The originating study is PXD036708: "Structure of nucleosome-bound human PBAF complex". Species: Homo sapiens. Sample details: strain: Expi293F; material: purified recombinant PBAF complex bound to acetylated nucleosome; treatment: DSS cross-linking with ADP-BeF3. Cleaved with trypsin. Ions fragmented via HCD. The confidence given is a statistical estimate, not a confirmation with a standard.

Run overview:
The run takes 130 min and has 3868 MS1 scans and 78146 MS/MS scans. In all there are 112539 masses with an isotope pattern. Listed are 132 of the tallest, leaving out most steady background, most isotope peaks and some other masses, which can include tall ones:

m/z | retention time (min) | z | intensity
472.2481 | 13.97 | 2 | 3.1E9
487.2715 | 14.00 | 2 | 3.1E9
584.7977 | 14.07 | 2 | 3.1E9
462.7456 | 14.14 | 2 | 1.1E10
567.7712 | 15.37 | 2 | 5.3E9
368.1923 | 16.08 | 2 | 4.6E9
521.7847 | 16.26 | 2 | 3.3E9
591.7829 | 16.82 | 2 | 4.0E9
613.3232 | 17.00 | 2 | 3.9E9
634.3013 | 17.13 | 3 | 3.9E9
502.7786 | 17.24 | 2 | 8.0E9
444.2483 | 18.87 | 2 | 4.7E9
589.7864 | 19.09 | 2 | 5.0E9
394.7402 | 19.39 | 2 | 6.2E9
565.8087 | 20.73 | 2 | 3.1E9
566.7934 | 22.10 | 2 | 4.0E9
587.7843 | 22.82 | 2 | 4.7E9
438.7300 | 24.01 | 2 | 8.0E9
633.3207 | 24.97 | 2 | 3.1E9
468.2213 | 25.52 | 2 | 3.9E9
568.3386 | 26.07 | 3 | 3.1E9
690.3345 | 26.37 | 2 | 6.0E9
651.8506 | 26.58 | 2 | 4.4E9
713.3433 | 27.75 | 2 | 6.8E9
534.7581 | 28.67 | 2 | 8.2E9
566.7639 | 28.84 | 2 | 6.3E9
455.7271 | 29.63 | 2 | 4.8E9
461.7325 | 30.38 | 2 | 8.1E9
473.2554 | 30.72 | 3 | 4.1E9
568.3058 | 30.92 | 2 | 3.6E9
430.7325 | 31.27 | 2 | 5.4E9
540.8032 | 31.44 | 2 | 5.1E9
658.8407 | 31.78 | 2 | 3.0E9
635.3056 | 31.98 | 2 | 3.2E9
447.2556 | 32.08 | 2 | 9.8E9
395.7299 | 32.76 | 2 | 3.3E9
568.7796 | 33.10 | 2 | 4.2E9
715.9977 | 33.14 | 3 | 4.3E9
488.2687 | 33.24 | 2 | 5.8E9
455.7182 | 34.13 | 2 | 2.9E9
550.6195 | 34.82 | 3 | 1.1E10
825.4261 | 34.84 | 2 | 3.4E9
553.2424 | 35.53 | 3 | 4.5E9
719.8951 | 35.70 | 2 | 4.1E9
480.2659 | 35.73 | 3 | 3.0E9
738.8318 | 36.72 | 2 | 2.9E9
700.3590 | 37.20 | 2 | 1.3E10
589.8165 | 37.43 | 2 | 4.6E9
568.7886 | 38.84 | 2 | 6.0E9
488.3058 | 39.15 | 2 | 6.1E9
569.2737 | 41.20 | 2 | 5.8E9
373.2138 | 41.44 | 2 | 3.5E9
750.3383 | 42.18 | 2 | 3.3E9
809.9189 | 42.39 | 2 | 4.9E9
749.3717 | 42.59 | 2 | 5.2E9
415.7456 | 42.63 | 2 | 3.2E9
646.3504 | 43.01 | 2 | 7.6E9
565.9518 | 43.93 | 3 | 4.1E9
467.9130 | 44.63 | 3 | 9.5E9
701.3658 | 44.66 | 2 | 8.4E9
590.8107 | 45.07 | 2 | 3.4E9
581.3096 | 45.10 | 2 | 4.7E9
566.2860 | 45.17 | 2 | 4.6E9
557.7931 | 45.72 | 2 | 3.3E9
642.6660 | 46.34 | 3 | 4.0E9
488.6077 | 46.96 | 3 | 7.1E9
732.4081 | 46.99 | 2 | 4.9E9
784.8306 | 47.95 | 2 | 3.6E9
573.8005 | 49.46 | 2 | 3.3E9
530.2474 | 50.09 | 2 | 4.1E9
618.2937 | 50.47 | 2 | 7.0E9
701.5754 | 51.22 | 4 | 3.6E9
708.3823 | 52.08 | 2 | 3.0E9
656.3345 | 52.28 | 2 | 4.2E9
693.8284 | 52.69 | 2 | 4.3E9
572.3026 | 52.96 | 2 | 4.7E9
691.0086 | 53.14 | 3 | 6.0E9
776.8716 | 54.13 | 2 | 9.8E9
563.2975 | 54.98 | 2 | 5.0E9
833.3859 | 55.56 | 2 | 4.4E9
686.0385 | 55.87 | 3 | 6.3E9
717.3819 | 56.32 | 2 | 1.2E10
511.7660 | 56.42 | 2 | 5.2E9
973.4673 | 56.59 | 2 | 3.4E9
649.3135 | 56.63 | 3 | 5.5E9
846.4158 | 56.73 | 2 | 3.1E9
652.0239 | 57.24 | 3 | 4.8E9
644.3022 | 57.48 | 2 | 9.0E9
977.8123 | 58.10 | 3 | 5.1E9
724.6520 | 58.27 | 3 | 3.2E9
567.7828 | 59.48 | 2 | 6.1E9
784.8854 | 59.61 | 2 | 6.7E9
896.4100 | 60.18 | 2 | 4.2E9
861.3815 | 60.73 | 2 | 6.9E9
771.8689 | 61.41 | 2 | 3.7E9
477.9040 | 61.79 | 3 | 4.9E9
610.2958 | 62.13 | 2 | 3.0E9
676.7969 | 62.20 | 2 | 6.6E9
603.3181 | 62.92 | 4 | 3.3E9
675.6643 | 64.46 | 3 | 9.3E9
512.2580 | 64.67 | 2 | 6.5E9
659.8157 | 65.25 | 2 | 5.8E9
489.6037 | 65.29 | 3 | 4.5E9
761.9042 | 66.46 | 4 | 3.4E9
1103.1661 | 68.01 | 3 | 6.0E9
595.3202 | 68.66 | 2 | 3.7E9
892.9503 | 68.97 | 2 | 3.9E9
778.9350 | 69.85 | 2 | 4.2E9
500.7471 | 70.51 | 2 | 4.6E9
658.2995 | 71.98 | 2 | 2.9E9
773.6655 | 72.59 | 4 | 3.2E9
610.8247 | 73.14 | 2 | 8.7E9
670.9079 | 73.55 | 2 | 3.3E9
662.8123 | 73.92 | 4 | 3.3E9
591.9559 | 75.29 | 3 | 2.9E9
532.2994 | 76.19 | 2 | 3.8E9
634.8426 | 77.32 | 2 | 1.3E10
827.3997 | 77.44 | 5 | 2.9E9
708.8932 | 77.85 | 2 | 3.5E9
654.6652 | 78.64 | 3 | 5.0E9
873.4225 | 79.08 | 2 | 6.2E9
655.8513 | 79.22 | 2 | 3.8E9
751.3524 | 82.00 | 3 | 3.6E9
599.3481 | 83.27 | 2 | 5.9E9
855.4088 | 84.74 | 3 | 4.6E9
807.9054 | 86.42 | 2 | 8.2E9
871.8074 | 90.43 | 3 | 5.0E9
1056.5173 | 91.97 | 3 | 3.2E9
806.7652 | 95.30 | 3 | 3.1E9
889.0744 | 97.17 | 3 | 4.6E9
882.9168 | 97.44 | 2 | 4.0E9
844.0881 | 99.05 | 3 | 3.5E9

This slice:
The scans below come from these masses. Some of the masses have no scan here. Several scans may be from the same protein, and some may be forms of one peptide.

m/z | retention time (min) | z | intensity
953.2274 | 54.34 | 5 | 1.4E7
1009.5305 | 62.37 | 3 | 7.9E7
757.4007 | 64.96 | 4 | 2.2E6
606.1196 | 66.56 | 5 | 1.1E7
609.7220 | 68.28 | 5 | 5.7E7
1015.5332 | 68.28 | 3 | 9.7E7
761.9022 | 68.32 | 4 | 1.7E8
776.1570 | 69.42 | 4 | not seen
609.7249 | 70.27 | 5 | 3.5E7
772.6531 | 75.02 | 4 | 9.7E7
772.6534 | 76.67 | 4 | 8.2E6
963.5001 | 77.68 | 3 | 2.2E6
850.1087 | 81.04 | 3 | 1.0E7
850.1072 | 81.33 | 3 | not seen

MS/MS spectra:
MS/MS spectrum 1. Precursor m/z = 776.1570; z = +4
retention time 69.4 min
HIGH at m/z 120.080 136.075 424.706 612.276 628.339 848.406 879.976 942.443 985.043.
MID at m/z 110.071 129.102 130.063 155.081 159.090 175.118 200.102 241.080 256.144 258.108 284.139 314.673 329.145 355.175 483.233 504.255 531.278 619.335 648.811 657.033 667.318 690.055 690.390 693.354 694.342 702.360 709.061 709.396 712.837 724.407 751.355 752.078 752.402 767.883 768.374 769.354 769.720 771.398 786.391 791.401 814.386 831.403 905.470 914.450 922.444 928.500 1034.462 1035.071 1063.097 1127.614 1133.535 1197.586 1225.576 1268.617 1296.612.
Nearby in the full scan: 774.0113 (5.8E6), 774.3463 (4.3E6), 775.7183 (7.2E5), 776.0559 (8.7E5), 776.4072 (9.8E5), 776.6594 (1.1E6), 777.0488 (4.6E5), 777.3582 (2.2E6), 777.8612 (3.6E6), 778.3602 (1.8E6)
Explained peaks: y1 at 175.118; y4 at 531.278; y5 at 694.342; y6 at 751.355; y7 at 848.406; y7^2 at 424.706; y9 at 1034.462; y10 at 1133.535; b13^2 at 724.407; b16^2 at 879.976; b17^2 at 928.500; b17^3 at 619.335; b18^2 at 985.043; b18^3 at 657.033; b19^3 at 690.055; b20^2 at 1063.097; b20^3 at 709.061; b21^2 at 1127.614; b21^3 at 752.078; imm(H) at 110.071; imm(Y) at 136.075; b19^3+i at 690.390; b20^3+i at 709.396
Sequence: RKPDGTTTLGLLH(+57.02)PVDPIVGEPGYC(+57.02)PVR
Match confidence: outside chance, 15%
Competing matches: RK(+57.02)PDGTTTLGLLHPVDPIVGEPGYC(+57.02)PVR [outside chance, 15%]; something else [favoured, 70%]
Same sequence; the site is what is uncertain.
Source protein: Bromodomain-containing protein 7 (BRD7, Q9NPI1), if the peptide is right

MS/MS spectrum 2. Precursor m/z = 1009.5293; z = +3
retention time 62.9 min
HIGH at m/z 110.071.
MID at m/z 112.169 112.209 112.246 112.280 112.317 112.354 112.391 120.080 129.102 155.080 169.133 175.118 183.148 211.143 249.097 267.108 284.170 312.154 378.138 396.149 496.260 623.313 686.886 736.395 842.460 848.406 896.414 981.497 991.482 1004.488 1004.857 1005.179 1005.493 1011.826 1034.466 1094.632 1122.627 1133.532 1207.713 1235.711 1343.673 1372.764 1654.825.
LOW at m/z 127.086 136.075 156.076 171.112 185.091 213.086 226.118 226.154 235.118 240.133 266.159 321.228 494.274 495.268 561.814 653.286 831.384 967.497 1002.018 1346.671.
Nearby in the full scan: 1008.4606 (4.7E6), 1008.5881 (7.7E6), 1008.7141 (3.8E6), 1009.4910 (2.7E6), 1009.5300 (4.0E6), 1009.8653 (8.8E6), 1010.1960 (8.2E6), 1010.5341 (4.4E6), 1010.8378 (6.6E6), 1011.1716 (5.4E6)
Explained peaks: y1 at 175.118; y7 at 848.406; y9 at 1034.466; y10 at 1133.532; y12 at 1343.673; y15 at 1654.825; b11 at 1122.627; b11^2 at 561.814; b12 at 1235.711; b13 at 1372.764; b13^2 at 686.886; b16^2 at 842.460; y7-NH3 at 831.384; a11 at 1094.632; a12 at 1207.713; int(PVD) at 312.154; imm(H) at 110.071; imm(Y) at 136.075
Sequence: RKPD(-18.01)GTTTLGLLHPVDPIVGEPGYC(+57.02)PVR
Match confidence: outside chance, 10%
Competing matches: RKPDGTTT(-18.01)LGLLHPVDPIVGEPGYC(+57.02)PVR [outside chance, 10%]; RKPDGTT(-18.01)TLGLLHPVDPIVGEPGYC(+57.02)PVR [outside chance, 10%]; RKPDGT(-18.01)TTLGLLHPVDPIVGEPGYC(+57.02)PVR [outside chance, 10%]; something else [uncertain, 60%]
Same sequence; the site is what is uncertain.
Source protein: Bromodomain-containing protein 7 (BRD7, Q9NPI1), if the peptide is right

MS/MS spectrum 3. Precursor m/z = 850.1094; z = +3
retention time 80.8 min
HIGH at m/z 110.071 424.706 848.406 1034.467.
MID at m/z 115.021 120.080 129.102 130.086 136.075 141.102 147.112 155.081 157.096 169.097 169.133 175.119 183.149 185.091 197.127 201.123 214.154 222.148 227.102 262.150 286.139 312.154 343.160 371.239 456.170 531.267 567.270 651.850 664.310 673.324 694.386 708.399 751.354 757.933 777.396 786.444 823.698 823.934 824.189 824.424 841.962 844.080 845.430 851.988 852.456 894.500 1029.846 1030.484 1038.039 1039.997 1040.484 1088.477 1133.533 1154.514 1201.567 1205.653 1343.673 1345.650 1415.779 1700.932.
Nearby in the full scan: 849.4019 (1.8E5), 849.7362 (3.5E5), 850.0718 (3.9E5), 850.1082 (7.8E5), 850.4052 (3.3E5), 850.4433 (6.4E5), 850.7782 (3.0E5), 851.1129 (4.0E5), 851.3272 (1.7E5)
Explained peaks: y1 at 175.119; y3 at 371.239; y6 at 751.354; y7 at 848.406; y7^2 at 424.706; y9 at 1034.467; y10 at 1133.533; y10^2 at 567.270; y12 at 1343.673; y19^2 at 1038.039; b6 at 531.267; b9 at 894.500; b12 at 1205.653; b13^2 at 651.850; b14 at 1415.779; b14^2 at 708.399; b15^2 at 757.933; b16^2 at 786.444; b17 at 1700.932; b4-H2O at 343.160; b17-H2O^2 at 841.962; int(VG-CO) at 129.102; int(PG) at 155.081; int(VG) at 157.096; int(PV-CO) at 169.133; int(PV) at 197.127; int(EP) at 227.102; int(VGE) at 286.139; int(PVD) at 312.154; imm(H) at 110.071; imm(Y) at 136.075
Sequence: GTTTLGLLHPVDPIVGEPGYC(+57.02)PVR
Match confidence: secure, 99%
Source protein: Bromodomain-containing protein 7 (BRD7, Q9NPI1)

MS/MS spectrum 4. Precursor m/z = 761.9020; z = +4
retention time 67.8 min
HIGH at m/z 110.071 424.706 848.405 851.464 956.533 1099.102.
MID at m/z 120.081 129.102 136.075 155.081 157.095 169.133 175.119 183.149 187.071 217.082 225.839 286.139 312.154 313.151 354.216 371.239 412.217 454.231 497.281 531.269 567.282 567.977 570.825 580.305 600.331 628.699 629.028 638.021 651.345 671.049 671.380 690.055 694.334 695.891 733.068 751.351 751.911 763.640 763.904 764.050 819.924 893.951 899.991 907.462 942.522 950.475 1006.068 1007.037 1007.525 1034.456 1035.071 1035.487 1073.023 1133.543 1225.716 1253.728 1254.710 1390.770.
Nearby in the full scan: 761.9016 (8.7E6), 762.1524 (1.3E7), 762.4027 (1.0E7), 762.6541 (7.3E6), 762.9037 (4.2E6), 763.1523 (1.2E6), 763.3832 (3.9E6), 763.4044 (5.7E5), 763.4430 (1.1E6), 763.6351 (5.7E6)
Against scan 3, the neutral mass is about 496.27 Da heavier. The peaks in common include that scan's y1, y3, y6, y7, y7^2, y9 and y10. Shifted by that mass, divided by the ion's charge: that scan's b9 to 1390.770 (b13 here), b13^2 to 899.991 (b17^2 here), b14^2 to 956.533 (b18^2 here), b15^2 to 1006.068 (b19^2 here).
Explained peaks: y1 at 175.119; y3 at 371.239; y4 at 531.269; y5 at 694.334; y6 at 751.351; y7 at 848.405; y7^2 at 424.706; y9 at 1034.456; y10 at 1133.543; b4 at 497.281; b11^2 at 570.825; b12 at 1253.728; b13 at 1390.770; b13^2 at 695.891; b16^2 at 851.464; b16^3 at 567.977; b17^2 at 899.991; b17^3 at 600.331; b18^2 at 956.533; b18^3 at 638.021; b19^2 at 1006.068; b19^3 at 671.049; b20^3 at 690.055; b21^2 at 1099.102; b21^3 at 733.068; y3-NH3 at 354.216; a12 at 1225.716; int(VG-CO) at 129.102; int(PG) at 155.081; int(VG) at 157.095; int(GE) at 187.071; int(VGE) at 286.139; int(PVD) at 312.154; imm(H) at 110.071; imm(Y) at 136.075; b19^3+i at 671.380
Sequence: RKPDGTTTLGLLHPVDPIVGEPGYC(+57.02)PVR
Match confidence: secure, 99%
Source protein: Bromodomain-containing protein 7 (BRD7, Q9NPI1)

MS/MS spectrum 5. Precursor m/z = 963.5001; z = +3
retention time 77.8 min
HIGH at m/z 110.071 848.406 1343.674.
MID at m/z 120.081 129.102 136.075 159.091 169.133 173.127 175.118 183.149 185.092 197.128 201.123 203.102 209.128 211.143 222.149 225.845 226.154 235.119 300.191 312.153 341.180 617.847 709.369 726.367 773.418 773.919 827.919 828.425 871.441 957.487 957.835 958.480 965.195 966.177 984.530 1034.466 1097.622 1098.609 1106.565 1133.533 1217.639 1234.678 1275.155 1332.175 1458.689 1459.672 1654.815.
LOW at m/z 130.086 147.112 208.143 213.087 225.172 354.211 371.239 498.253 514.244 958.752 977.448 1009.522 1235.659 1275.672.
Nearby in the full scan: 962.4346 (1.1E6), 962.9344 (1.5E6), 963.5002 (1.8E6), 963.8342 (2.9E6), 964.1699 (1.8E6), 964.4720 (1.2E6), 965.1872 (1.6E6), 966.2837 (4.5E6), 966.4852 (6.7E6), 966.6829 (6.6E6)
Relative to scan 4, this peptide measures about 156.10 Da lighter. The peaks in common include scan 4's y1, y3, y7, y9 and y10. Moved by the same mass, divided by the ion's charge: that scan's b4 to 341.180 (b3 here), b12 to 1097.622 (b11 here), b13 to 1234.678 (b12 here), b13^2 to 617.847 (b12^2 here), b16^2 to 773.418 (b15^2 here).
Explained peaks: y1 at 175.118; y3 at 371.239; y7 at 848.406; y8 at 977.448; y9 at 1034.466; y10 at 1133.533; y12 at 1343.674; y13 at 1458.689; y15 at 1654.815; y15^2 at 827.919; y18^2 at 1009.522; y25^2 at 1332.175; b2 at 226.154; b3 at 341.180; b9 at 871.441; b10 at 984.530; b11 at 1097.622; b12 at 1234.678; b12^2 at 617.847; b15^2 at 773.418; y3-NH3 at 354.211; y4-NH3 at 514.244; b2-H2O at 208.143; b2-NH3 at 209.128; b12-NH3 at 1217.639; precursor-H2O^3 at 957.487; precursor-NH3^3 at 957.835; int(PV-CO) at 169.133; int(PI-CO) at 183.149; int(PD-CO) at 185.092; int(PV) at 197.128; int(TT) at 203.102; int(PI) at 211.143; int(PD) at 213.087; int(HP) at 235.119; int(PVD) at 312.153; imm(H) at 110.071; imm(Y) at 136.075; b15^2+i at 773.919; y15^2+i at 828.425
Sequence: KPDGTTTLGLLHPVDPIVGEPGYC(+57.02)PVR
Match confidence: secure, 99%
Source protein: Bromodomain-containing protein 7 (BRD7, Q9NPI1)

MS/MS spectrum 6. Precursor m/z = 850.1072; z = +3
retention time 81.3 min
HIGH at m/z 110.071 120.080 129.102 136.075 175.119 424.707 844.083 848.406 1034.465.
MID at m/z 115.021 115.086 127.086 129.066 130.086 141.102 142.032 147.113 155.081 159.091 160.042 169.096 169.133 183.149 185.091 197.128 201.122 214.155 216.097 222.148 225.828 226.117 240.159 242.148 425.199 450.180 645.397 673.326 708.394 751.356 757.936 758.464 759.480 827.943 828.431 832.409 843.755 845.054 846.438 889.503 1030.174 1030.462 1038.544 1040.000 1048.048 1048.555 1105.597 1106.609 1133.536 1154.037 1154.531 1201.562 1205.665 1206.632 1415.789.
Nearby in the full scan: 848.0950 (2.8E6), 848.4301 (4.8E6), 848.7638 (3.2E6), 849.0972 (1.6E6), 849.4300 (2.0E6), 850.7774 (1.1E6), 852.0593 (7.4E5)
The same precursor as scan 3. The peaks in common include scan 3's b14^2, b15^2, y1, y6, y7, y7^2, y9 and y10.
Explained peaks: y1 at 175.119; y6 at 751.356; y7 at 848.406; y7^2 at 424.707; y9 at 1034.465; y10 at 1133.536; b12 at 1205.665; b14 at 1415.789; b14^2 at 708.394; b15^2 at 757.936; imm(H) at 110.071; imm(Y) at 136.075
Sequence: GTTTLGLLHPVDPIVGEPGYC(+57.02)PVR
Match confidence: favoured, 80%
Competing matches: something else [outside chance, 20%]
Source protein: Bromodomain-containing protein 7 (BRD7, Q9NPI1), if the peptide is right

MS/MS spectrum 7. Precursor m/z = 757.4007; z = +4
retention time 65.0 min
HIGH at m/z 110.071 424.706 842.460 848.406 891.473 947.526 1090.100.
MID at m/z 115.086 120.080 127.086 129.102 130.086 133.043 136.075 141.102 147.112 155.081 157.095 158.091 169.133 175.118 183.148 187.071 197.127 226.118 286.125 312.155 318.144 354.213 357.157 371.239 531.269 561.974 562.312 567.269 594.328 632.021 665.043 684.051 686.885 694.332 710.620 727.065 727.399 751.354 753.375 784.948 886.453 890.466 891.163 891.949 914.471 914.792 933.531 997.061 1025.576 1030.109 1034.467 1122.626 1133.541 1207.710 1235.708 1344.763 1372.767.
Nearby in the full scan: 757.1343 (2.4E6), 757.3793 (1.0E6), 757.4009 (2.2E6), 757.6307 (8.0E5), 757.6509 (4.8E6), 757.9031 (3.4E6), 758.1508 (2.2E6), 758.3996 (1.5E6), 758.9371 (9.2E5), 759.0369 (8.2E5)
Explained peaks: y1 at 175.118; y3 at 371.239; y4 at 531.269; y5 at 694.332; y6 at 751.354; y7 at 848.406; y7^2 at 424.706; y9 at 1034.467; y10 at 1133.541; y10^2 at 567.269; y26^3 at 914.792; b11 at 1122.626; b12 at 1235.708; b13 at 1372.767; b13^2 at 686.885; b15^2 at 784.948; b16^2 at 842.460; b16^3 at 561.974; b17^3 at 594.328; b18^2 at 947.526; b18^3 at 632.021; b19^2 at 997.061; b19^3 at 665.043; b20^2 at 1025.576; b20^3 at 684.051; b21^2 at 1090.100; b21^3 at 727.065; y1-NH3 at 158.091; y3-NH3 at 354.213; a12 at 1207.710; a13 at 1344.763; int(PG-CO) at 127.086; int(VG-CO) at 129.102; int(PG) at 155.081; int(VG) at 157.095; int(PV-CO) at 169.133; int(GE) at 187.071; int(PV) at 197.127; int(PVD) at 312.155; int(PGY) at 318.144; int(C(+57.02)PV) at 357.157; imm(H) at 110.071; imm(C(cam)) at 133.043; imm(Y) at 136.075; b16^3+i at 562.312; b21^3+i at 727.399
Sequence: RKPD(-18.01)GTTTLGLLHPVDPIVGEPGYC(+57.02)PVR
Match confidence: outside chance, 25%
Competing matches: RKPDGTTT(-18.01)LGLLHPVDPIVGEPGYC(+57.02)PVR [outside chance, 20%]; RKPDGTT(-18.01)TLGLLHPVDPIVGEPGYC(+57.02)PVR [outside chance, 20%]; RKPDGT(-18.01)TTLGLLHPVDPIVGEPGYC(+57.02)PVR [outside chance, 20%]; something else [outside chance, 15%]
Same sequence; the site is what is uncertain.
Source protein: Bromodomain-containing protein 7 (BRD7, Q9NPI1)

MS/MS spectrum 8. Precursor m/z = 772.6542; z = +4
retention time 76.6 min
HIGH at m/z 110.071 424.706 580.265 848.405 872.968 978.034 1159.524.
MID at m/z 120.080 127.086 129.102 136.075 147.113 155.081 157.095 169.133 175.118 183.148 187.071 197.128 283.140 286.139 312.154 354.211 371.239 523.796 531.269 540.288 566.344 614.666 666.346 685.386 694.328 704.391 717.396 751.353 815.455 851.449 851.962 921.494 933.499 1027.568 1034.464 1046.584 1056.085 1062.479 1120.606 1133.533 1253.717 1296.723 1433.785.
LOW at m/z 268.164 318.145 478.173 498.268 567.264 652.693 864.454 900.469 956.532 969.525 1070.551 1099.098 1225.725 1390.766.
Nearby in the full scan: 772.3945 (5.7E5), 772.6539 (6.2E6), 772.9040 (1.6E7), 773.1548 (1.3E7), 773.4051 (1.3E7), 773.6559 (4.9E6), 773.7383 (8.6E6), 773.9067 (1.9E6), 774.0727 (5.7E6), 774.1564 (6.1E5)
Explained peaks: y1 at 175.118; y3 at 371.239; y4 at 531.269; y5 at 694.328; y6 at 751.353; y7 at 848.405; y7^2 at 424.706; y9 at 1034.464; y10 at 1133.533; y10^2 at 567.264; b4 at 540.288; b10 at 1070.551; b12 at 1296.723; b13 at 1433.785; b13^2 at 717.396; b15^2 at 815.455; b16^2 at 872.968; b17^2 at 921.494; b17^3 at 614.666; b18^2 at 978.034; b19^2 at 1027.568; b19^3 at 685.386; b20^2 at 1056.085; b20^3 at 704.391; b21^2 at 1120.606; y3-NH3 at 354.211; b9-H2O^2 at 498.268; b16-NH3^2 at 864.454; b18-NH3^2 at 969.525; int(PG-CO) at 127.086; int(VG-CO) at 129.102; int(PG) at 155.081; int(VG) at 157.095; int(PV-CO) at 169.133; int(GE) at 187.071; int(PV) at 197.128; int(VGE) at 286.139; int(PVD) at 312.154; int(PGY) at 318.145; int(PGYC(+57.02)) at 478.173; imm(H) at 110.071; imm(Y) at 136.075
Sequence: (+43.01)-RKPDGTTTLGLLHPVDPIVGEPGYC(+57.02)PVR
Match confidence: outside chance, 35%
Competing matches: RK(+43.01)PDGTTTLGLLHPVDPIVGEPGYC(+57.02)PVR [outside chance, 15%]; something else [uncertain, 50%]
Same sequence; the site is what is uncertain.
Source protein: Bromodomain-containing protein 7 (BRD7, Q9NPI1), if the peptide is right

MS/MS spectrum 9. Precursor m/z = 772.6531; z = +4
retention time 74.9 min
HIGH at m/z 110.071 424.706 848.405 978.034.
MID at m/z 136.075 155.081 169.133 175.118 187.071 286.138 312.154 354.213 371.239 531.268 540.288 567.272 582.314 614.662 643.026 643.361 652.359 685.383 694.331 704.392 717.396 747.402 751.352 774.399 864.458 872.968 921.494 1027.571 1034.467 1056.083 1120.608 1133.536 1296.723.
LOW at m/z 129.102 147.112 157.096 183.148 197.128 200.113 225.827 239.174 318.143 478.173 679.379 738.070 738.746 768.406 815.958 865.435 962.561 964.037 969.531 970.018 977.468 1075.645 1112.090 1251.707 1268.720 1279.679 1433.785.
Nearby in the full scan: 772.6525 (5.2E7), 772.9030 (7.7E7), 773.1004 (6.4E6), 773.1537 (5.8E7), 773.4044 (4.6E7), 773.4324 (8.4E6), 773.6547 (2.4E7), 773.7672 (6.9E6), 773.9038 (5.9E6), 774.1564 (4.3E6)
Relative to scan 4, this peptide measures about 43.00 Da heavier. The peaks in common include scan 4's y3, y4, y5, y6, y7, y7^2, y9 and y10. Shifted by that mass, divided by the ion's charge: scan 4's b4 to 540.288, b12 to 1296.723, b13 to 1433.785, b13^2 to 717.396, b16^2 to 872.968.
Explained peaks: y1 at 175.118; y3 at 371.239; y4 at 531.268; y5 at 694.331; y6 at 751.352; y7 at 848.405; y7^2 at 424.706; y9 at 1034.467; y10 at 1133.536; y10^2 at 567.272; b1 at 200.113; b4 at 540.288; b12 at 1296.723; b13 at 1433.785; b13^2 at 717.396; b16^2 at 872.968; b16^3 at 582.314; b17^2 at 921.494; b17^3 at 614.662; b18^2 at 978.034; b18^3 at 652.359; b19^2 at 1027.571; b19^3 at 685.383; b20^2 at 1056.083; b20^3 at 704.392; b21^2 at 1120.608; b21^3 at 747.402; y3-NH3 at 354.213; b16-NH3^2 at 864.458; b18-NH3^2 at 969.531; b21-NH3^2 at 1112.090; a12 at 1268.720; int(VG-CO) at 129.102; int(PG) at 155.081; int(VG) at 157.096; int(PV-CO) at 169.133; int(GE) at 187.071; int(PV) at 197.128; int(VGE) at 286.138; int(PVD) at 312.154; int(PGY) at 318.143; int(PGYC(+57.02)) at 478.173; imm(H) at 110.071; imm(Y) at 136.075
Sequence: (+43.01)-RKPDGTTTLGLLHPVDPIVGEPGYC(+57.02)PVR
Match confidence: favoured, 70%
Competing matches: something else [outside chance, 30%]
Source protein: Bromodomain-containing protein 7 (BRD7, Q9NPI1), if the peptide is right

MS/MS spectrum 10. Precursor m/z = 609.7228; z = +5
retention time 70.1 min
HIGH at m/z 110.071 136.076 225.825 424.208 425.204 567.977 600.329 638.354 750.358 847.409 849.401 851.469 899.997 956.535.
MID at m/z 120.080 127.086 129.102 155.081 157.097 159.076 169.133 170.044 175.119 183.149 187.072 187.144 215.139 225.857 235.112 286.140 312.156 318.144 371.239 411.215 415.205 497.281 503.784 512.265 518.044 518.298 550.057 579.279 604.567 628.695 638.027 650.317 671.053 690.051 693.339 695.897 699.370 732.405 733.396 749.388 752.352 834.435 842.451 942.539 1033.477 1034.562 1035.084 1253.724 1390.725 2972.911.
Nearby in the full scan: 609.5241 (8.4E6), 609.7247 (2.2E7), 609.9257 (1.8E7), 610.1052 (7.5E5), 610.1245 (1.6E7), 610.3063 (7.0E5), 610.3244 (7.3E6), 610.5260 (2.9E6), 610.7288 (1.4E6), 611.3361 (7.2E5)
Same neutral mass as scan 4, in a different charge state, but 2 min later. Recurring here: scan 4's b17^2, b17^3, b18^2, b18^3, b19^3, b20^3, y1 and y3.
Explained peaks: y1 at 175.119; y3 at 371.239; b4 at 497.281; b12 at 1253.724; b13^2 at 695.897; b16^2 at 851.469; b16^3 at 567.977; b17^2 at 899.997; b17^3 at 600.329; b18^2 at 956.535; b18^3 at 638.027; b19^3 at 671.053; b20^2 at 1034.562; b20^3 at 690.051; b16-H2O^2 at 842.451; int(VGE) at 286.140; int(PVD) at 312.156; int(PGY) at 318.144; imm(H) at 110.071; imm(Y) at 136.076
Sequence: RKPDGTTTLGLLHPVDPIVGEPGYC(+57.02)PVR
Match confidence: probable, 90%
Source protein: Bromodomain-containing protein 7 (BRD7, Q9NPI1)

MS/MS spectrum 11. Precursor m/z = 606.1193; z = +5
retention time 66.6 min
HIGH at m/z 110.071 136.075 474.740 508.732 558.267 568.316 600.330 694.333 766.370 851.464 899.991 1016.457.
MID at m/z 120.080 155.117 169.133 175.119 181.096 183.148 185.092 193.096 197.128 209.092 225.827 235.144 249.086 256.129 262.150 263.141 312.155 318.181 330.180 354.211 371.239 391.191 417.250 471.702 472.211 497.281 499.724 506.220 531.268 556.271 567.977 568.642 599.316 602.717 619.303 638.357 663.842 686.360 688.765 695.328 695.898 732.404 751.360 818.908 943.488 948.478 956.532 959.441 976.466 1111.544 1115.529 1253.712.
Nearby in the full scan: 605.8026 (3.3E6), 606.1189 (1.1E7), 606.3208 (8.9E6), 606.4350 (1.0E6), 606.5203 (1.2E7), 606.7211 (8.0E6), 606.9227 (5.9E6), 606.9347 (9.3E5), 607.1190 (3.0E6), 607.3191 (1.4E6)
Compared with scan 10, this peptide measures about 18.02 Da lighter. Shared peaks include that scan's b13^2, b16^2, b16^3, b17^2, b17^3, b18^2, y1 and y3.
Explained peaks: y1 at 175.119; y3 at 371.239; y4 at 531.268; y5 at 694.333; y6 at 751.360; y8 at 959.441; y9 at 1016.457; y9^2 at 508.732; y10 at 1115.529; y10^2 at 558.267; y15^2 at 818.908; y19^3 at 686.360; b4 at 497.281; b12 at 1253.712; b13^2 at 695.898; b16^2 at 851.464; b16^3 at 567.977; b17^2 at 899.991; b17^3 at 600.330; b18^2 at 956.532; y3-NH3 at 354.211; y9-H2O^2 at 499.724; precursor-NH3^5 at 602.717; int(PV-CO) at 169.133; int(E(-18.01)P-CO) at 181.096; int(PV) at 197.128; int(E(-18.01)P) at 209.092; int(PVD) at 312.155; imm(H) at 110.071; imm(Y) at 136.075; b16^3+i at 568.316
Sequence: RKPDGTTTLGLLHPVDPIVGE(-18.01)PGYC(+57.02)PVR
Match confidence: probable, 85%
Competing matches: something else [outside chance, 15%]
Source protein: Bromodomain-containing protein 7 (BRD7, Q9NPI1)

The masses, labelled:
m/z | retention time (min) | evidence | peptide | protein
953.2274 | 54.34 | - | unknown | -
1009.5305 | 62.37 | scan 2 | RKPD(-18.01)GTTTLGLLHPVDPIVGEPGYC(+57.02)PVR (only a guess) | BRD7, if the peptide is right
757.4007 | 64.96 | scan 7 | RKPD(-18.01)GTTTLGLLHPVDPIVGEPGYC(+57.02)PVR (site uncertain) | BRD7
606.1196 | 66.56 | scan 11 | RKPDGTTTLGLLHPVDPIVGE(-18.01)PGYC(+57.02)PVR | BRD7
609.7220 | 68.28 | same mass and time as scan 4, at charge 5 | RKPDGTTTLGLLHPVDPIVGEPGYC(+57.02)PVR | BRD7
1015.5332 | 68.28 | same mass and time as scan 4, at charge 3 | RKPDGTTTLGLLHPVDPIVGEPGYC(+57.02)PVR | BRD7
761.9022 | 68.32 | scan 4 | RKPDGTTTLGLLHPVDPIVGEPGYC(+57.02)PVR | BRD7
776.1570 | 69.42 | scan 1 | RKPDGTTTLGLLH(+57.02)PVDPIVGEPGYC(+57.02)PVR (only a guess) | BRD7, if the peptide is right
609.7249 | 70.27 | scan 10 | RKPDGTTTLGLLHPVDPIVGEPGYC(+57.02)PVR | BRD7
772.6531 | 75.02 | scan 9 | (+43.01)-RKPDGTTTLGLLHPVDPIVGEPGYC(+57.02)PVR (uncertain) | BRD7, if the peptide is right
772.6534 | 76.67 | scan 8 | (+43.01)-RKPDGTTTLGLLHPVDPIVGEPGYC(+57.02)PVR (only a guess) | BRD7, if the peptide is right
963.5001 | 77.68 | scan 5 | KPDGTTTLGLLHPVDPIVGEPGYC(+57.02)PVR | BRD7
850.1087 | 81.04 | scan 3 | GTTTLGLLHPVDPIVGEPGYC(+57.02)PVR | BRD7
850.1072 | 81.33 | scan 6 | GTTTLGLLHPVDPIVGEPGYC(+57.02)PVR (uncertain) | BRD7, if the peptide is right

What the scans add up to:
- Scans 3, 4, 5, 7, 10 and 11: 3 peptides of Bromodomain-containing protein 7 (BRD7, Q9NPI1). These scans cover residues 343-370 of its 651 residues. Scans 1, 2, 6, 8 and 9 may belong here too.